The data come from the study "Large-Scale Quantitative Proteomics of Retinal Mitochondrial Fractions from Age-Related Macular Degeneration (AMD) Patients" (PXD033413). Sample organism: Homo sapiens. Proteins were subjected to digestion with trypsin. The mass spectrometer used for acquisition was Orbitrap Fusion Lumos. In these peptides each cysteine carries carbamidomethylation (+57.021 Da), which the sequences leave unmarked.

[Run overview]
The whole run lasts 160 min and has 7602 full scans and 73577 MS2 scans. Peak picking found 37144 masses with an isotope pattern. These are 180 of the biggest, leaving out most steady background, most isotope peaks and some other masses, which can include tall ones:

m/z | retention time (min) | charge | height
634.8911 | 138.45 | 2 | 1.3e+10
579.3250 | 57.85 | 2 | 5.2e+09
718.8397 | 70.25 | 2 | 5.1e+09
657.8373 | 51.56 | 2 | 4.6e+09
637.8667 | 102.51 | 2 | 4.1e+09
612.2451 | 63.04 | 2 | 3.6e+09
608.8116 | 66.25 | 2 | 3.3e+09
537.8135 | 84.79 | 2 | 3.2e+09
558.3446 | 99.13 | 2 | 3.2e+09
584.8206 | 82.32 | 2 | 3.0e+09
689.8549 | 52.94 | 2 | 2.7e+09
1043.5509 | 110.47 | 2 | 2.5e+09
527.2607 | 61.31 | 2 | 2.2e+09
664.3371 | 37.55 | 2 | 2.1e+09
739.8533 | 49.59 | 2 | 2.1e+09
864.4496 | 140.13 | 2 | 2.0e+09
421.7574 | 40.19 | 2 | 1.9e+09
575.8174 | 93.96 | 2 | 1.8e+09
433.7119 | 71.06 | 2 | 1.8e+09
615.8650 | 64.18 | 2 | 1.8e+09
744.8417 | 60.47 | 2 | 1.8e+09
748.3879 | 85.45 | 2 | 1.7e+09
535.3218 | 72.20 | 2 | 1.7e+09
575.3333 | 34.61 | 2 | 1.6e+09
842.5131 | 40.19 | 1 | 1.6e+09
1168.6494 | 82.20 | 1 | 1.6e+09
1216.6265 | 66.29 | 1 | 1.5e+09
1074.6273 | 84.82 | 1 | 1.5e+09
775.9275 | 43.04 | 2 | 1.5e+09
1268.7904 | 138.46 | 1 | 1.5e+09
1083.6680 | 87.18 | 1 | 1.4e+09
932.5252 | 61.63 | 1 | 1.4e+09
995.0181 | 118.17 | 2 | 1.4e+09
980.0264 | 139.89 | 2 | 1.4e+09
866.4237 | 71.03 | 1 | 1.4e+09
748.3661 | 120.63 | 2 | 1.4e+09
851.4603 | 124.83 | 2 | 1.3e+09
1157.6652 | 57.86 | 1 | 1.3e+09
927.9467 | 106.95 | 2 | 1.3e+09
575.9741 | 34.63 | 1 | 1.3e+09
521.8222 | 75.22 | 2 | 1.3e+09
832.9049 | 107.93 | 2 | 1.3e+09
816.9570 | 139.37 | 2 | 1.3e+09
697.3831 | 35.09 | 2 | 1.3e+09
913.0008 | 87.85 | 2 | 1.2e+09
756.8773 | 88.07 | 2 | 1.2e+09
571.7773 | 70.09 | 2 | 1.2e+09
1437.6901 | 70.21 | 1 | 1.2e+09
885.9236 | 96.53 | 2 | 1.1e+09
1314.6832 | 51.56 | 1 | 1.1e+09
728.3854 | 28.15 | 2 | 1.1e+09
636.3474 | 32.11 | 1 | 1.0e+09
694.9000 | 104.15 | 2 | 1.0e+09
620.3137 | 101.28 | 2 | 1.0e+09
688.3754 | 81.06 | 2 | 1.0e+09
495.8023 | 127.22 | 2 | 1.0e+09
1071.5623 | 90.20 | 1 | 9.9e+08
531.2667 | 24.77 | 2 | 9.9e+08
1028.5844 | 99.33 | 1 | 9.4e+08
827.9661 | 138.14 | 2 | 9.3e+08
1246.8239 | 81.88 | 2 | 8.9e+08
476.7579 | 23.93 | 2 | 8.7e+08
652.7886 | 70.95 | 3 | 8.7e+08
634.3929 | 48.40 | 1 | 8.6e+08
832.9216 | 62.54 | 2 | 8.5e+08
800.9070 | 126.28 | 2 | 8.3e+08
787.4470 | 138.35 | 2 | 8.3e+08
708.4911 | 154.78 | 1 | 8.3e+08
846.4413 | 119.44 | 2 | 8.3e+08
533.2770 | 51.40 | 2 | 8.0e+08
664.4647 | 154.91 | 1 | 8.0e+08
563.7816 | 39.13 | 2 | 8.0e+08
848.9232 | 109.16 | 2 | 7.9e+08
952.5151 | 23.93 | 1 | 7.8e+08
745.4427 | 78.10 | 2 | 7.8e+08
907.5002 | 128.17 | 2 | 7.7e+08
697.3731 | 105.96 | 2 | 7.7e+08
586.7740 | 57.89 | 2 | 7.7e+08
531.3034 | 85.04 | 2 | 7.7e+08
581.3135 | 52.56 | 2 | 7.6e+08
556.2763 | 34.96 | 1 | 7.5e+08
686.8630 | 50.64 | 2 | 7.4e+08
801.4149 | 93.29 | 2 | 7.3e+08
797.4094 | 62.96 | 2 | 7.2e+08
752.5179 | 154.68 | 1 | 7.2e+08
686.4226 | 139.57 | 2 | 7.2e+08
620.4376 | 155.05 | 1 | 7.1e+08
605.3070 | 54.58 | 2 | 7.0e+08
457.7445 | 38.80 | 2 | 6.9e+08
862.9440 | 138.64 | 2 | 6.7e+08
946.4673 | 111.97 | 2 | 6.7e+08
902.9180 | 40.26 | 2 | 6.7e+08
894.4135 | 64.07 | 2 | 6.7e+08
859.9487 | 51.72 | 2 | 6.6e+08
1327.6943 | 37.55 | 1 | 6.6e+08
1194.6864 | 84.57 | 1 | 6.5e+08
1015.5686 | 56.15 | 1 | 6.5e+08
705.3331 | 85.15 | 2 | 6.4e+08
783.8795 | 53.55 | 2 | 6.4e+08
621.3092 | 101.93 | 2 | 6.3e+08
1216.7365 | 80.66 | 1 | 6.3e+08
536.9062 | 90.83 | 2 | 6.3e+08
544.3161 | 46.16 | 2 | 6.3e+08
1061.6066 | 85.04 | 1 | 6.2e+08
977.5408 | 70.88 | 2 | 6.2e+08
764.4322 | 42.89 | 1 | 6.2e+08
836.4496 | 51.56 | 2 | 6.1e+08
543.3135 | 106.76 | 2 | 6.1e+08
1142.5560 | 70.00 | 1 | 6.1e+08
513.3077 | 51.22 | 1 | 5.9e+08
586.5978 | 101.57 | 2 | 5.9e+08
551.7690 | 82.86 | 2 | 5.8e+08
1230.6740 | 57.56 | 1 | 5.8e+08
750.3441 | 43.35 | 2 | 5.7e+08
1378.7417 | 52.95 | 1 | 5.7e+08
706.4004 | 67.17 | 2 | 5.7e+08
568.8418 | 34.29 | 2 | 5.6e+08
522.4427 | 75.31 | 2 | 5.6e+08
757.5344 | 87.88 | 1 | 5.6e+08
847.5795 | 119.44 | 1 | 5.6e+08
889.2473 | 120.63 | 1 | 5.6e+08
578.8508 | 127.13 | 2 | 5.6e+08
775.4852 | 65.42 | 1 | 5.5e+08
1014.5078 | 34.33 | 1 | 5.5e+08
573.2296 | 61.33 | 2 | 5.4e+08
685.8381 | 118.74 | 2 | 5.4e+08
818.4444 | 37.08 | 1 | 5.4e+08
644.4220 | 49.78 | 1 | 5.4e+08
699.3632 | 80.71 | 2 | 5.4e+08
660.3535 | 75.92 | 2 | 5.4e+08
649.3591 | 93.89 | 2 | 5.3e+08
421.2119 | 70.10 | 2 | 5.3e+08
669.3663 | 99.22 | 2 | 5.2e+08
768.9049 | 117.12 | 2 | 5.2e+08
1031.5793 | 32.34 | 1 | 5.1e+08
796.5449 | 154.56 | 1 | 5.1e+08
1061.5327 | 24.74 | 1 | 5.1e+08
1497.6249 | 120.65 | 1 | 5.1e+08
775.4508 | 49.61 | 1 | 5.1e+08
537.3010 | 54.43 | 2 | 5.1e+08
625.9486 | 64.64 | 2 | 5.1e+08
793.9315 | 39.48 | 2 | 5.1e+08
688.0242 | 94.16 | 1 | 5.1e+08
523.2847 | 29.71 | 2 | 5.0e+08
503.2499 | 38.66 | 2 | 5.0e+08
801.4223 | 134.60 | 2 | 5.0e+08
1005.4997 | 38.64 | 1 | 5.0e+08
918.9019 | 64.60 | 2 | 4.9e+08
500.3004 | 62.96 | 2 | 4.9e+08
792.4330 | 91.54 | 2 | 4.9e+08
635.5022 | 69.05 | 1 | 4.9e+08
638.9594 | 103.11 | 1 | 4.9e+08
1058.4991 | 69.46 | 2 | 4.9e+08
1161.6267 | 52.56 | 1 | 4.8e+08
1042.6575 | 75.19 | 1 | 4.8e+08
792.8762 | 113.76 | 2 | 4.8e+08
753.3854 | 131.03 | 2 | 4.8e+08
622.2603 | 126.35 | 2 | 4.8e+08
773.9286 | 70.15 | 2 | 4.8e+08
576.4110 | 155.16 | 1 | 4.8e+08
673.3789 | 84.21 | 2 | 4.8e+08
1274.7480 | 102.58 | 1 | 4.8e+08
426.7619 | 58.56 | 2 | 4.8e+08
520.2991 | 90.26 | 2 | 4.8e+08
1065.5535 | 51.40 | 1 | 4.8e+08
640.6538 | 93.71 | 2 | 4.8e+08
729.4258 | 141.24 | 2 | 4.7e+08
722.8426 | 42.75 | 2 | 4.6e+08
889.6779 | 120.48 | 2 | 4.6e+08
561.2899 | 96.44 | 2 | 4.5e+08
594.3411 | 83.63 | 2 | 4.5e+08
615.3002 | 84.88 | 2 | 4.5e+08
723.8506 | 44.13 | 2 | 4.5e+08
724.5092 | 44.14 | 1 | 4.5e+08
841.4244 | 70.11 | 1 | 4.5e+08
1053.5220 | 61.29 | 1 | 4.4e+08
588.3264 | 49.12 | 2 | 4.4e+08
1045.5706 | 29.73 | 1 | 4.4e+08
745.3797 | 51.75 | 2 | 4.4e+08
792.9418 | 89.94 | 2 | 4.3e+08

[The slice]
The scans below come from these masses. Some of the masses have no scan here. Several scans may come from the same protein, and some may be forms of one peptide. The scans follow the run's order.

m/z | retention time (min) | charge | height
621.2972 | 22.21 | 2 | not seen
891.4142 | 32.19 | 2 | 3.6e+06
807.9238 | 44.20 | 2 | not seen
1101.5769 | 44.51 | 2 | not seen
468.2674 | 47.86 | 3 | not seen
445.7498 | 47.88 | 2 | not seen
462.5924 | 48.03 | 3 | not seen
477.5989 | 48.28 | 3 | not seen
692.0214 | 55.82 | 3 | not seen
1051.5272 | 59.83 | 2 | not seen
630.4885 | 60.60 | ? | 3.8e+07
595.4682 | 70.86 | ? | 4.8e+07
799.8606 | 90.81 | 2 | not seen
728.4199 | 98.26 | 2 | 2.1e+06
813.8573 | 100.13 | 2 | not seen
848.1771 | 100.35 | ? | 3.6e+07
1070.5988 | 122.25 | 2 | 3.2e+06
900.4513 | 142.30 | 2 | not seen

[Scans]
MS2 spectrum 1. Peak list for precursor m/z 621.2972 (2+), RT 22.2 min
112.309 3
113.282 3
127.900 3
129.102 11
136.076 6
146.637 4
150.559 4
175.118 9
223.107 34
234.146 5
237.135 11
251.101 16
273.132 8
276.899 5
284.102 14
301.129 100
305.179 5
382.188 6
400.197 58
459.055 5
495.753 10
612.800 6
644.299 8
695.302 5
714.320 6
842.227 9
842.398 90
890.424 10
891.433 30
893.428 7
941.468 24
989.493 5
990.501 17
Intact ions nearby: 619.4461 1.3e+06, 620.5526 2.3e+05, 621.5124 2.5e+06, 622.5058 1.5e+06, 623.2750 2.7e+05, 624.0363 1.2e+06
Labelled peaks:
mz,ion
234.146,y2
305.179,y3
644.299,y6
842.398,y8
941.468,y9
301.129,b2
400.197,b3
129.102,y1-H2O
382.188,b3-H2O
273.132,a2
237.135,int(HV)
136.076,imm Y
Peptide call: YHVPTHSDASK
Confidence: 0.99
Protein: PDZ and LIM domain protein 5 (PDLIM5, Q96HC4)

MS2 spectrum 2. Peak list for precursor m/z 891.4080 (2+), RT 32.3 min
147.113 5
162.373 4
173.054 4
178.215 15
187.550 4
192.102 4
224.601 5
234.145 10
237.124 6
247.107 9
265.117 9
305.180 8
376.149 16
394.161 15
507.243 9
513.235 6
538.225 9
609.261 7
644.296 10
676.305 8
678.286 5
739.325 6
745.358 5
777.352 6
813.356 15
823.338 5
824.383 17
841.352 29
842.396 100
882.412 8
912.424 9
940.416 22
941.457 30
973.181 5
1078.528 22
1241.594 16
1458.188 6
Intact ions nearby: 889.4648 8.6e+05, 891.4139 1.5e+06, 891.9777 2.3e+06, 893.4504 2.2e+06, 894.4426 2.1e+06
Relative to scan 1, this peptide measures about 540.22 Da heavier. Shared peaks include scan 1's y2, y3, y6, y8 and y9. Moved by the same mass: that scan's b2 to 841.352 (b6 here), b3 to 940.416 (b7 here).
Labelled peaks:
mz,ion
147.113,y1
234.145,y2
305.180,y3
507.243,y5
644.296,y6
745.358,y7
842.396,y8
941.457,y9
1078.528,y10
1241.594,y11
265.117,b2
394.161,b3
841.352,b6
940.416,b7
739.325,b12²⁺
824.383,y8-H2O
247.107,b2-H2O
376.149,b3-H2O
823.338,b6-H2O
237.124,a2
813.356,a6
912.424,a7
882.412,p-H2O²⁺
538.225,int(PTHSD)
609.261,int(PTHSDA)
Peptide call: YTEFYHVPTHSDASK
Confidence: 0.99
Protein: PDZ and LIM domain protein 5 (PDLIM5, Q96HC4)

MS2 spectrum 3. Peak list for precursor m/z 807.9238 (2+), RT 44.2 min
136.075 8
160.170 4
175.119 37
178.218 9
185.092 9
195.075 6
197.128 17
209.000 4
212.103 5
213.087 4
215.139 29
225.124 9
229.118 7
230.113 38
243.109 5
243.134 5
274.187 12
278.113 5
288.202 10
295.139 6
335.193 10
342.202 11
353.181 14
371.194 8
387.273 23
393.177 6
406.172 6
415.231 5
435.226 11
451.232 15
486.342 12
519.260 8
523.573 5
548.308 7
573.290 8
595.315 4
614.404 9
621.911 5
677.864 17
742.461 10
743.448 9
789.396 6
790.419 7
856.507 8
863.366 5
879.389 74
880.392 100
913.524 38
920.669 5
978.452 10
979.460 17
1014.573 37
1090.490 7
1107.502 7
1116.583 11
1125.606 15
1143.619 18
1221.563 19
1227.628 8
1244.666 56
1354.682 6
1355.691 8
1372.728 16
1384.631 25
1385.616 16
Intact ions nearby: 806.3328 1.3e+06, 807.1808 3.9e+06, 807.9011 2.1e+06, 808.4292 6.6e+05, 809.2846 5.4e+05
Labelled peaks:
mz,ion
175.119,y1
274.187,y2
387.273,y3
486.342,y4
614.404,y5
742.461,y6
856.507,y7
913.524,y8
1014.573,y9
1143.619,y10
1244.666,y11
1372.728,y12
243.134,b2
371.194,b3
1125.606,y10-H2O
1227.628,y11-NH3
1355.691,y12-NH3
677.864,y12-H2O²⁺
225.124,b2-H2O
353.181,b3-H2O
215.139,a2
212.103,int(QT-H2O)
230.113,int(QT)
243.109,int(NQ)
Peptide call: EIQTT[+27.9949]TGNQQVLVR
Confidence: 0.90
Protein: Retinol dehydrogenase 11 (RDH11, Q8TC12)

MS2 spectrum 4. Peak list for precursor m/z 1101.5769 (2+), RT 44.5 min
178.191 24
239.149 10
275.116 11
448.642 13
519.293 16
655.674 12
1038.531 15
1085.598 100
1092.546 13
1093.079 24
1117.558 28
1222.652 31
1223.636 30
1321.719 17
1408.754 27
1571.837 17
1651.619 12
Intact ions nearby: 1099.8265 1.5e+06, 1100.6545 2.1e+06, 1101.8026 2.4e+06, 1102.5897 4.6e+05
Labelled peaks:
mz,ion
1085.598,y10
1222.652,y11
1321.719,y12
1408.754,y13
1571.837,y14
1117.558,b11
1093.079,p-NH3²⁺
Peptide call: KGSGVTTYSVHPGTVQSELVR
Confidence: 0.90
Protein: Retinol dehydrogenase 11 (RDH11, Q8TC12)

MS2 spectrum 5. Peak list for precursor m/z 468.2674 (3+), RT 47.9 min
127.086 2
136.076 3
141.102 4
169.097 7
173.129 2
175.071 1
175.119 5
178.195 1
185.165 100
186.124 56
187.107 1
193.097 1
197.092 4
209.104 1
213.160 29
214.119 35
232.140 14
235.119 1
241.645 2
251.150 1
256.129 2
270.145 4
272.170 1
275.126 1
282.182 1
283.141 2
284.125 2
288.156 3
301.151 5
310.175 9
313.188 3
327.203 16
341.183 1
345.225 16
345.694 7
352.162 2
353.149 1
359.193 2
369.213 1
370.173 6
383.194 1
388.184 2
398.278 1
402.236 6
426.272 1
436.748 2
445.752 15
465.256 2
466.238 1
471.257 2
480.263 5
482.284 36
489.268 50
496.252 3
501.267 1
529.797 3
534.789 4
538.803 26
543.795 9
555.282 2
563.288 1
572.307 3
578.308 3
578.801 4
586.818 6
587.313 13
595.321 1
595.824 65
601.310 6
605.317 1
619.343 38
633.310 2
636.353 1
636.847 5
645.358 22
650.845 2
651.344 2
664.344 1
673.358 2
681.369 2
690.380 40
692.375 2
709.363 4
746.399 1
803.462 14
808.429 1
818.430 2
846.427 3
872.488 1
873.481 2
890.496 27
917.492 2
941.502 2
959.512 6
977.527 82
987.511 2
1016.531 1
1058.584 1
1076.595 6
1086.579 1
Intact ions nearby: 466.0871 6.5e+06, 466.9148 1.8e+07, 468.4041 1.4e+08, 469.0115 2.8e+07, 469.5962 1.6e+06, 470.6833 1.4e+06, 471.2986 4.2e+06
Labelled peaks:
mz,ion
175.119,y1
232.140,y2
345.225,y3
482.284,y4
241.645,y4²⁺
619.343,y5
310.175,y5²⁺
690.380,y6
345.694,y6²⁺
803.462,y7
402.236,y7²⁺
890.496,y8
445.752,y8²⁺
977.527,y9
489.268,y9²⁺
1076.595,y10
538.803,y10²⁺
595.824,y11²⁺
645.358,y12²⁺
213.160,b2
327.203,b3
426.272,b4
1058.584,b10
529.797,b10²⁺
465.256,y4-NH3
673.358,y6-NH3
872.488,y8-H2O
436.748,y8-H2O²⁺
959.512,y9-H2O
480.263,y9-H2O²⁺
586.818,y11-H2O²⁺
587.313,y11-NH3²⁺
636.353,y12-H2O²⁺
636.847,y12-NH3²⁺
185.165,a2
398.278,a4
169.097,int(VS-H2O)
175.071,int(SS)
186.124,int(VN-CO)
187.107,int(VS)
209.104,int(AH)
214.119,int(VN)
251.150,int(HL)
270.145,int(SSL-H2O)
275.126,int(HH)
283.141,int(NVS-H2O)
288.156,int(SSL)
301.151,int(NVS)
313.188,int(VNV)
359.193,int(SSLA)
388.184,int(NVSS)
Peptide call: IVNVSSLAHHLGR
Confidence: 0.99
Protein: Retinol dehydrogenase 11 (RDH11, Q8TC12)

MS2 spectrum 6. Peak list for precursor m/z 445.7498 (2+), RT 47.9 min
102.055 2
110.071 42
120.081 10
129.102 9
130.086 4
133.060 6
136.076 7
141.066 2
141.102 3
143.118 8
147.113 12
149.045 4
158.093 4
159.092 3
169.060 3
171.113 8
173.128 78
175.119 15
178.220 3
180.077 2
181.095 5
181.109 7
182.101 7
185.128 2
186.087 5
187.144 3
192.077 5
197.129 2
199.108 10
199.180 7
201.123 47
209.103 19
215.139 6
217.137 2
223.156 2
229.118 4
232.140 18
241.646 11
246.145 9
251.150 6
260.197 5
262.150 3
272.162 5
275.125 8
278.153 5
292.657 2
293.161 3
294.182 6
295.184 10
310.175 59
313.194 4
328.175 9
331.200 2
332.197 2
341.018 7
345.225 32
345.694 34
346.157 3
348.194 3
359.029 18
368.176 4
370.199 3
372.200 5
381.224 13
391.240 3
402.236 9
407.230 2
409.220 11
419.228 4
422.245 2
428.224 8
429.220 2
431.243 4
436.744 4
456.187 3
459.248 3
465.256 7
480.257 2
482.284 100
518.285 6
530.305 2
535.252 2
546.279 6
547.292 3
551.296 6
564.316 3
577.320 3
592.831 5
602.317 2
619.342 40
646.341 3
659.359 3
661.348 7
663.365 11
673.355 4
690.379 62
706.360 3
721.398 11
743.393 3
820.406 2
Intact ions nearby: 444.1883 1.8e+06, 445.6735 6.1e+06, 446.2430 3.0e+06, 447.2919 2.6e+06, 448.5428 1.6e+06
Relative to scan 5, this peptide measures about 512.30 Da lighter. Shared peaks include scan 5's y3, y4, y4²⁺, y5, y5²⁺, y6, y6²⁺ and y7²⁺. Moved by the same mass: scan 5's b10 to 546.279 (b5 here).
Labelled peaks:
mz,ion
175.119,y1
232.140,y2
345.225,y3
482.284,y4
241.646,y4²⁺
619.342,y5
310.175,y5²⁺
690.379,y6
345.694,y6²⁺
402.236,y7²⁺
201.123,b2
272.162,b3
409.220,b4
546.279,b5
659.359,b6
158.093,y1-NH3
465.256,y4-NH3
602.317,y5-NH3
673.355,y6-NH3
173.128,a2
381.224,a4
518.285,a5
436.744,p-H2O²⁺
143.118,int(LG-CO)
171.113,int(LG)
181.109,int(AH-CO)
185.128,int(LA)
209.103,int(AH)
223.156,int(HL-CO)
251.150,int(HL)
275.125,int(HH)
459.248,int(LAHH)
110.071,imm H
Peptide call: SLAHHLGR
Confidence: 0.99
Protein: Retinol dehydrogenase 11 (RDH11, Q8TC12)

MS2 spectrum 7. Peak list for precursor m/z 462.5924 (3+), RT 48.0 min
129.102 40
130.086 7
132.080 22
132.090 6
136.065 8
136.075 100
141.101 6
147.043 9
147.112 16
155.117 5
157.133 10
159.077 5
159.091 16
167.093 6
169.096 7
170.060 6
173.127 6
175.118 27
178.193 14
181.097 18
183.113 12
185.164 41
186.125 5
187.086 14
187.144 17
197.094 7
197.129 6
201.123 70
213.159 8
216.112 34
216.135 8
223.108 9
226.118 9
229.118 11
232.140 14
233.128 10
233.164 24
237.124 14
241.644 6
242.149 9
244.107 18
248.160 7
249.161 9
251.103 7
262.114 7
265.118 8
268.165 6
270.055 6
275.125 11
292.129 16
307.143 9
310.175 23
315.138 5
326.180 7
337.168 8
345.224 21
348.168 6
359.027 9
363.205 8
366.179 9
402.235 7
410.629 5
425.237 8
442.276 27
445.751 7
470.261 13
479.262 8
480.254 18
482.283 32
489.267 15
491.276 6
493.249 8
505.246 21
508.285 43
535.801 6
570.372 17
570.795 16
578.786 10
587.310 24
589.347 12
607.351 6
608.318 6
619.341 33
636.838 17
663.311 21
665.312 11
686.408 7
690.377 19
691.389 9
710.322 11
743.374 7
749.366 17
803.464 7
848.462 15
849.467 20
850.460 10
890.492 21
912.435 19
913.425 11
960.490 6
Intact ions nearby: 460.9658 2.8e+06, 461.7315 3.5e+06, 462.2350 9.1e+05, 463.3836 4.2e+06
Compared with scan 5, this peptide measures about 17.03 Da lighter. Shared peaks include scan 5's y4²⁺, y5, y6, y7, y7²⁺, y8, y8²⁺ and y9²⁺. Shifted by that mass, divided by the ion's charge: scan 5's b3 to 310.175, y11²⁺ to 587.310, y12²⁺ to 636.838.
Labelled peaks:
mz,ion
175.118,y1
232.140,y2
345.224,y3
482.283,y4
241.644,y4²⁺
619.341,y5
690.377,y6
803.464,y7
402.235,y7²⁺
890.492,y8
445.751,y8²⁺
489.267,y9²⁺
587.310,y11²⁺
636.838,y12²⁺
213.159,b2
310.175,b3
960.490,y9-NH3
185.164,a2
Peptide call: IVN[-17.0265]VSSLAHHLGR
Confidence: 0.75
Protein: Retinol dehydrogenase 11 (RDH11, Q8TC12), if the peptide is right

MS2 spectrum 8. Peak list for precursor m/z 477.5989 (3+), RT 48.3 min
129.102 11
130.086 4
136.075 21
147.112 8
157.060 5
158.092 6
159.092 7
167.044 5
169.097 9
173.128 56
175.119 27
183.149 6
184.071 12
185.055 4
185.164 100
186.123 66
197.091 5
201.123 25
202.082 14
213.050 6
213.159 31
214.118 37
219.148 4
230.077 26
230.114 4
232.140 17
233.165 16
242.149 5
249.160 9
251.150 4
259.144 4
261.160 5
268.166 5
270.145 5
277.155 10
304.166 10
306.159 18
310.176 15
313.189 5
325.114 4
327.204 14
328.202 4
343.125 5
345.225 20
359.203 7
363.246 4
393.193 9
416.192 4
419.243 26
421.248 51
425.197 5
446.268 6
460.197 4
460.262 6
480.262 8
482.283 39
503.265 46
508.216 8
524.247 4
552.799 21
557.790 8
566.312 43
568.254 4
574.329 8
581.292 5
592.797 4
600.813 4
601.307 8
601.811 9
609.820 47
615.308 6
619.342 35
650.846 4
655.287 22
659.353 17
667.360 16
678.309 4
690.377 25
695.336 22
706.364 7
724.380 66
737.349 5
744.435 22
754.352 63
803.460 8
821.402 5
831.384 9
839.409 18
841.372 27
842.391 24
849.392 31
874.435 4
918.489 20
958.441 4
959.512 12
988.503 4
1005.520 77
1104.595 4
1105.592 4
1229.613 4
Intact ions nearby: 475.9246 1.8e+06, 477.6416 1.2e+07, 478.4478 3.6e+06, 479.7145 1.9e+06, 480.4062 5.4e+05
Relative to scan 5, the neutral mass is about 27.99 Da heavier. Recurring here: scan 5's y1, y2, y3, y4, y5, y5²⁺, y6 and y7. Moved by the same mass, divided by the ion's charge: that scan's y8 to 918.489, y9 to 1005.520, y9²⁺ to 503.265, y10 to 1104.595, y10²⁺ to 552.799.
Labelled peaks:
mz,ion
175.119,y1
232.140,y2
345.225,y3
482.283,y4
619.342,y5
310.176,y5²⁺
690.377,y6
803.460,y7
918.489,y8
1005.520,y9
503.265,y9²⁺
1104.595,y10
552.799,y10²⁺
609.820,y11²⁺
659.353,y12²⁺
213.159,b2
327.204,b3
158.092,y1-NH3
988.503,y9-NH3
600.813,y11-H2O²⁺
601.307,y11-NH3²⁺
650.846,y12-NH3²⁺
724.380,b7-NH3
185.164,a2
186.123,int(VN-CO)
214.118,int(VN)
251.150,int(HL)
313.189,int(VNV)
601.811,y11-NH3²⁺ M+1
1105.592,y10 M+1
Peptide call: IVNVSS[+27.9949]LAHHLGR
Confidence: 0.85
Protein: Retinol dehydrogenase 11 (RDH11, Q8TC12)

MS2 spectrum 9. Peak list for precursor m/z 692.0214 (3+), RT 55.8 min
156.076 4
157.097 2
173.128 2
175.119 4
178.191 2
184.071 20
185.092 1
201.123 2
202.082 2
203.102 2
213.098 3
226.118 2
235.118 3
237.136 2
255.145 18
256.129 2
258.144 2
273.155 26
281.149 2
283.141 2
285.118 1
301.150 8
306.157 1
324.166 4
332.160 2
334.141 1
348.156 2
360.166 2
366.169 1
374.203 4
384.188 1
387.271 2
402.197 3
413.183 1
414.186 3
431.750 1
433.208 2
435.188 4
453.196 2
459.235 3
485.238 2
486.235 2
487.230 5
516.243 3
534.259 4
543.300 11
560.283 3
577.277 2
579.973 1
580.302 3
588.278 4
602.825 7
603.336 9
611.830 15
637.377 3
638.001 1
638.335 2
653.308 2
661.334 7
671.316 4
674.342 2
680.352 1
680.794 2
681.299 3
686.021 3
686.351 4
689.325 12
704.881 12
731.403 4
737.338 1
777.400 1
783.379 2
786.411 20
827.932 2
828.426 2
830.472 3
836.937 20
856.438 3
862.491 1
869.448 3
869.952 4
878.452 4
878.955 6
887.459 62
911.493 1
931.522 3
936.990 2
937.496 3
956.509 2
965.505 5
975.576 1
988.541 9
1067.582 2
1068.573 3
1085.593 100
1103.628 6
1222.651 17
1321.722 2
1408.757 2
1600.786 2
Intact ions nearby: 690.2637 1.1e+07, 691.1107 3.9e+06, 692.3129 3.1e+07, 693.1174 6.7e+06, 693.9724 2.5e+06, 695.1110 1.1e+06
Relative to scan 4, this peptide measures about 128.10 Da lighter. Recurring here: that scan's y10, y11, y12 and y13.
Labelled peaks:
mz,ion
175.119,y1
387.271,y3
731.403,y6
830.472,y7
931.522,y8
988.541,y9
1085.593,y10
543.300,y10²⁺
1222.651,y11
611.830,y11²⁺
1321.722,y12
1408.757,y13
704.881,y13²⁺
786.411,y14²⁺
836.937,y15²⁺
887.459,y16²⁺
936.990,y17²⁺
965.505,y18²⁺
202.082,b3
301.150,b4
402.197,b5
1067.582,y10-H2O
1068.573,y10-NH3
602.825,y11-H2O²⁺
777.400,y14-H2O²⁺
827.932,y15-H2O²⁺
828.426,y15-NH3²⁺
878.452,y16-H2O²⁺
184.071,b3-H2O
283.141,b4-H2O
384.188,b5-H2O
485.238,b6-H2O
486.235,b10-H2O²⁺
273.155,a4
374.203,a5
686.021,p-H2O³⁺
686.351,p-NH3³⁺
157.097,int(GV)
173.128,int(VT-CO)
185.092,int(TT-H2O)
201.123,int(VT)
203.102,int(TT)
235.118,int(HP)
237.136,int(VH)
256.129,int(PGT)
258.144,int(GVT)
306.157,int(SVH-H2O)
324.166,int(SVH)
453.196,int(TTYS)
487.230,int(YSVH)
878.955,y16-H2O²⁺ M+1
937.496,y17²⁺ M+1
Peptide call: GSGVTTYSVHPGTVQSELVR
Confidence: 0.99
Protein: Retinol dehydrogenase 11 (RDH11, Q8TC12)

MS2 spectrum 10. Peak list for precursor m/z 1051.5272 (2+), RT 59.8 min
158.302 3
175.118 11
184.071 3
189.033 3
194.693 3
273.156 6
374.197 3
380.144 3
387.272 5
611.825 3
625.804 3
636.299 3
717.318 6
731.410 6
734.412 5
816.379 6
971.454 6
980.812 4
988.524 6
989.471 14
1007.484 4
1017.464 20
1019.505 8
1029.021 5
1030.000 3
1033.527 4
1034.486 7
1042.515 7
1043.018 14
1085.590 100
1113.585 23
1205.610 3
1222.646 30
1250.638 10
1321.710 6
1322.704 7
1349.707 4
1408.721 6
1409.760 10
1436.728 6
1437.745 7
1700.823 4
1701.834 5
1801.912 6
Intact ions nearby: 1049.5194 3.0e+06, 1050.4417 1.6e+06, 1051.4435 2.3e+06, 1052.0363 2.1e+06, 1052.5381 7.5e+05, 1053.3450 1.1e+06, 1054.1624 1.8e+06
Labelled peaks:
mz,ion
175.118,y1
387.272,y3
731.410,y6
988.524,y9
1085.590,y10
1222.646,y11
611.825,y11²⁺
1321.710,y12
1436.728,y13
1700.823,y15
1801.912,y16
1017.464,b10
1205.610,y11-NH3
184.071,b3-H2O
1042.515,p-H2O²⁺
1043.018,p-NH3²⁺
380.144,int(TYS[+27.9949])
1322.704,y12 M+1
1701.834,y15 M+1
Peptide call: GSGVTTYS[+27.9949]VHPGTVQSELVR
Confidence: 0.35
Protein: Retinol dehydrogenase 11 (RDH11, Q8TC12), if the peptide is right

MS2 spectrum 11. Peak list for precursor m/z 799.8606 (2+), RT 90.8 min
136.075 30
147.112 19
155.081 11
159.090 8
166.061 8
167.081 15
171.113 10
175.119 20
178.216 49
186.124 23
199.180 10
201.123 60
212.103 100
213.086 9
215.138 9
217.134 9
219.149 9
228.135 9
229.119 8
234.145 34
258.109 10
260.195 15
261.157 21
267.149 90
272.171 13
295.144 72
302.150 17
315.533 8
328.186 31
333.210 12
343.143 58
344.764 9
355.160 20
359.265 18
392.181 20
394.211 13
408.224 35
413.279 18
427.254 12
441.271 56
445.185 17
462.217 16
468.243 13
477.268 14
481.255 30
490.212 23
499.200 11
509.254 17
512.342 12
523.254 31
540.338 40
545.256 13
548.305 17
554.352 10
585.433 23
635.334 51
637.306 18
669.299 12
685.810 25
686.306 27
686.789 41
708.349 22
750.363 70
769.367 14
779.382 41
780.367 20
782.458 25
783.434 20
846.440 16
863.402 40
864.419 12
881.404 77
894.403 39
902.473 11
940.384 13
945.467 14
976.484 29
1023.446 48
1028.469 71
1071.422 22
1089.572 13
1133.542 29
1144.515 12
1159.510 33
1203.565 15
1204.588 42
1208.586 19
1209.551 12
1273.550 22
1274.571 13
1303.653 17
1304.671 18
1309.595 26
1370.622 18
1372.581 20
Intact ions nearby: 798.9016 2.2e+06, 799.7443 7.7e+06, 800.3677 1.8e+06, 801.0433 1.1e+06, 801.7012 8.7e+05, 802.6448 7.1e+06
Labelled peaks:
mz,ion
147.112,y1
234.145,y2
333.210,y3
477.268,y5
548.305,y6
635.334,y7
750.363,y8
881.404,y9
1028.469,y10
1159.510,y11
1273.550,y12
1370.622,y13
685.810,y13²⁺
229.119,b2
863.402,y9-H2O
201.123,a2
343.143,int(PNM)
490.212,int(PNMF)
686.306,y13²⁺ M+1
Peptide call: DIPNMFMDSAGSVSK
Confidence: 0.99
Protein: Erlin-2 (ERLIN2, O94905)

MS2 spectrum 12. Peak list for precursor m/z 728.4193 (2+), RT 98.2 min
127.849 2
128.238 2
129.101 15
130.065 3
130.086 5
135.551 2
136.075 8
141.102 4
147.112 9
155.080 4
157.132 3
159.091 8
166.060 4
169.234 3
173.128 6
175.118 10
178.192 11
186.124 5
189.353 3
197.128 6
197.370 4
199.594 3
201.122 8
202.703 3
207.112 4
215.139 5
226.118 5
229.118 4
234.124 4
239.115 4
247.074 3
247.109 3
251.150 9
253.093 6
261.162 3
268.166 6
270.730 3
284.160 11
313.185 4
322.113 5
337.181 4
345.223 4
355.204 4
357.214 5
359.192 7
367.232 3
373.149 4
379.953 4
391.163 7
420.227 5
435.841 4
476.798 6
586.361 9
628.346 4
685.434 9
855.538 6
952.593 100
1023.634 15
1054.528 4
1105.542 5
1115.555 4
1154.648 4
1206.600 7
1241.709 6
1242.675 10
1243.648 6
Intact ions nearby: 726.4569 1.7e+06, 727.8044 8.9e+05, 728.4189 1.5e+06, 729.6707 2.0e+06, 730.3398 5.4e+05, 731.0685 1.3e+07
Labelled peaks:
mz,ion
175.118,y1
345.223,y3
586.361,y5
685.434,y6
855.538,y8
952.593,y9
476.798,y9²⁺
1023.634,y10
1241.709,y12
215.139,b2
197.128,b2-H2O
284.160,b3-H2O
155.080,int(PG)
226.118,int(APG)
268.166,int(PGL)
313.185,int(IQA)
367.232,int(PGLV)
391.163,int(TSMA)
Peptide call: LTSMAPGLVIQAVR
Confidence: 0.99
Protein: Erlin-2 (ERLIN2, O94905)

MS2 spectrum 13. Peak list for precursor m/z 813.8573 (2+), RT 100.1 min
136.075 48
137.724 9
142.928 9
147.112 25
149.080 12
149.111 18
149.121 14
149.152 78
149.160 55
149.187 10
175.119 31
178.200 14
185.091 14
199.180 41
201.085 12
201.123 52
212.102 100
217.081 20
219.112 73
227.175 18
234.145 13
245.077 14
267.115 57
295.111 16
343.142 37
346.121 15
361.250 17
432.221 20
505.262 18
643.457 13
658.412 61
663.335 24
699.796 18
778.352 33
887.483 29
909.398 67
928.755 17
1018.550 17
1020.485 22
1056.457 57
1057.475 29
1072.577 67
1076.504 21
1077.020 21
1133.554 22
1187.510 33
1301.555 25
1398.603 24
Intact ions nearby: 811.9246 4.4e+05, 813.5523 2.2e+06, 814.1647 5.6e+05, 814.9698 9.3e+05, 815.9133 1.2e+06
Relative to scan 11, the neutral mass is about 27.99 Da heavier. The peaks in common include scan 11's y1 and y2. Moved by the same mass: scan 11's y5 to 505.262, y7 to 663.335, y8 to 778.352, y9 to 909.398, y10 to 1056.457.
Labelled peaks:
mz,ion
147.112,y1
234.145,y2
505.262,y5
663.335,y7
778.352,y8
909.398,y9
1056.457,y10
1187.510,y11
1301.555,y12
1398.603,y13
699.796,y13²⁺
201.123,a2
343.142,int(PNM)
Peptide call: DIPNMFMDSAGS[+27.9949]VSK
Confidence: 0.80
Protein: Erlin-2 (ERLIN2, O94905), if the peptide is right

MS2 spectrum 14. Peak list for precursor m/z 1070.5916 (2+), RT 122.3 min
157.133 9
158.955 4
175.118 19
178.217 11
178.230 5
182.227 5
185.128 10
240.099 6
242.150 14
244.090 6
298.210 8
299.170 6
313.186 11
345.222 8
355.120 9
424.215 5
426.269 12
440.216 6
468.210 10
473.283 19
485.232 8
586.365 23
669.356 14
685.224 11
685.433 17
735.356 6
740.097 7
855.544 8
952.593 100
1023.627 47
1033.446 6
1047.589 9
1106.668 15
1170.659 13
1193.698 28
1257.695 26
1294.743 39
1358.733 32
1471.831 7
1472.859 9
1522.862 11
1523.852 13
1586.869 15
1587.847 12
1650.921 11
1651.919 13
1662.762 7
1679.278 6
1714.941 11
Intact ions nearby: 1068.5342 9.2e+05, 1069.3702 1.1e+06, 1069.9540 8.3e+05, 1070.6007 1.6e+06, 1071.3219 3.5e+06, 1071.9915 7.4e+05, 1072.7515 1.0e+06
Compared with scan 12, the neutral mass is about 684.34 Da heavier. The peaks in common include scan 12's y1, y3, y5, y6, y8, y9 and y10.
Labelled peaks:
mz,ion
175.118,y1
345.222,y3
473.283,y4
586.365,y5
685.433,y6
855.544,y8
952.593,y9
1023.627,y10
1170.659,y11
1257.695,y12
1358.733,y13
1471.831,y14
1586.869,y15
185.128,b2
298.210,b3
426.269,b4
669.356,b6
1106.668,y11-CH4SO
1193.698,y12-CH4SO
1294.743,y13-CH4SO
1522.862,y15-CH4SO
1650.921,y16-CH4SO
157.133,a2
242.150,int(LQ)
244.090,int(QD)
299.170,int(QAV)
313.186,int(ALQ)
485.232,int(LQQD)
1651.919,y16-CH4SO M+1
Peptide call: LALQQDLTSM[+15.9949]APGLVIQAVR
Confidence: 0.99
Protein: Erlin-2 (ERLIN2, O94905)

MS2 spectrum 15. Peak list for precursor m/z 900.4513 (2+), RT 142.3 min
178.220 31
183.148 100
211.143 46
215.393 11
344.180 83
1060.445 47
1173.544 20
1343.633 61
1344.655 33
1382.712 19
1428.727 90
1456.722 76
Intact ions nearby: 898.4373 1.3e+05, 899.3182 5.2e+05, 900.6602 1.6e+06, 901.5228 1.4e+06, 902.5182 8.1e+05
Labelled peaks:
mz,ion
344.180,y3
1344.655,y12
1060.445,b8
1173.544,b9
1343.633,b11
1456.722,b12
1428.727,a12
183.148,int(LP-CO)
211.143,int(LP)
Peptide call: RLWDVS[+27.9949]CDLLGLPID
Confidence: 0.30
Lower-ranked matches: [+27.9949]-RLWDVSCDLLGLPID (0.05)
The fragments leave the site open.
Protein: Retinol dehydrogenase 11 (RDH11, Q8TC12), if the peptide is right

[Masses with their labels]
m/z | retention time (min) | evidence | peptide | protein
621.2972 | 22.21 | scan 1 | YHVPTHSDASK | PDLIM5
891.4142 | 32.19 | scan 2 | YTEFYHVPTHSDASK | PDLIM5
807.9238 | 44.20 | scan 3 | EIQTT[+27.9949]TGNQQVLVR | RDH11
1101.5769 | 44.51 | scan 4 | KGSGVTTYSVHPGTVQSELVR | RDH11
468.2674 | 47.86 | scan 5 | IVNVSSLAHHLGR | RDH11
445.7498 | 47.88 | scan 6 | SLAHHLGR | RDH11
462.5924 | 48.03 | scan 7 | IVN[-17.0265]VSSLAHHLGR (uncertain) | RDH11, if the peptide is right
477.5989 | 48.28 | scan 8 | IVNVSS[+27.9949]LAHHLGR | RDH11
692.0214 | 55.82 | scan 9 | GSGVTTYSVHPGTVQSELVR | RDH11
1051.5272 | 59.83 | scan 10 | GSGVTTYS[+27.9949]VHPGTVQSELVR (only a guess) | RDH11, if the peptide is right
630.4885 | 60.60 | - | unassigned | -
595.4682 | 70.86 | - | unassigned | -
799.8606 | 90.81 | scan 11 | DIPNMFMDSAGSVSK | ERLIN2
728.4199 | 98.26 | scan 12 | LTSMAPGLVIQAVR | ERLIN2
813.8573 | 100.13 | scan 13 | DIPNMFMDSAGS[+27.9949]VSK (uncertain) | ERLIN2, if the peptide is right
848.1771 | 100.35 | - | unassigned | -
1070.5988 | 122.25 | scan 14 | LALQQDLTSM[+15.9949]APGLVIQAVR | ERLIN2
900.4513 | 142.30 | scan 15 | RLWDVS[+27.9949]CDLLGLPID (only a guess) | RDH11, if the peptide is right

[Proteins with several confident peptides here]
- Scans 1 and 2: 2 peptides of PDZ and LIM domain protein 5 (PDLIM5, Q96HC4). These scans cover residues 247-261 of its 596 residues.
- Scans 3, 4, 5, 6, 8 and 9: 5 peptides of Retinol dehydrogenase 11 (RDH11, Q8TC12). These scans cover residues 84-97, 172-184 and 221-241 of its 318 residues. Scans 7, 10 and 15 may belong here too.
- Scans 11, 12 and 14: 3 peptides of Erlin-2 (ERLIN2, O94905). These scans cover residues 150-169 and 300-314 of its 339 residues. Scan 13 may belong here too.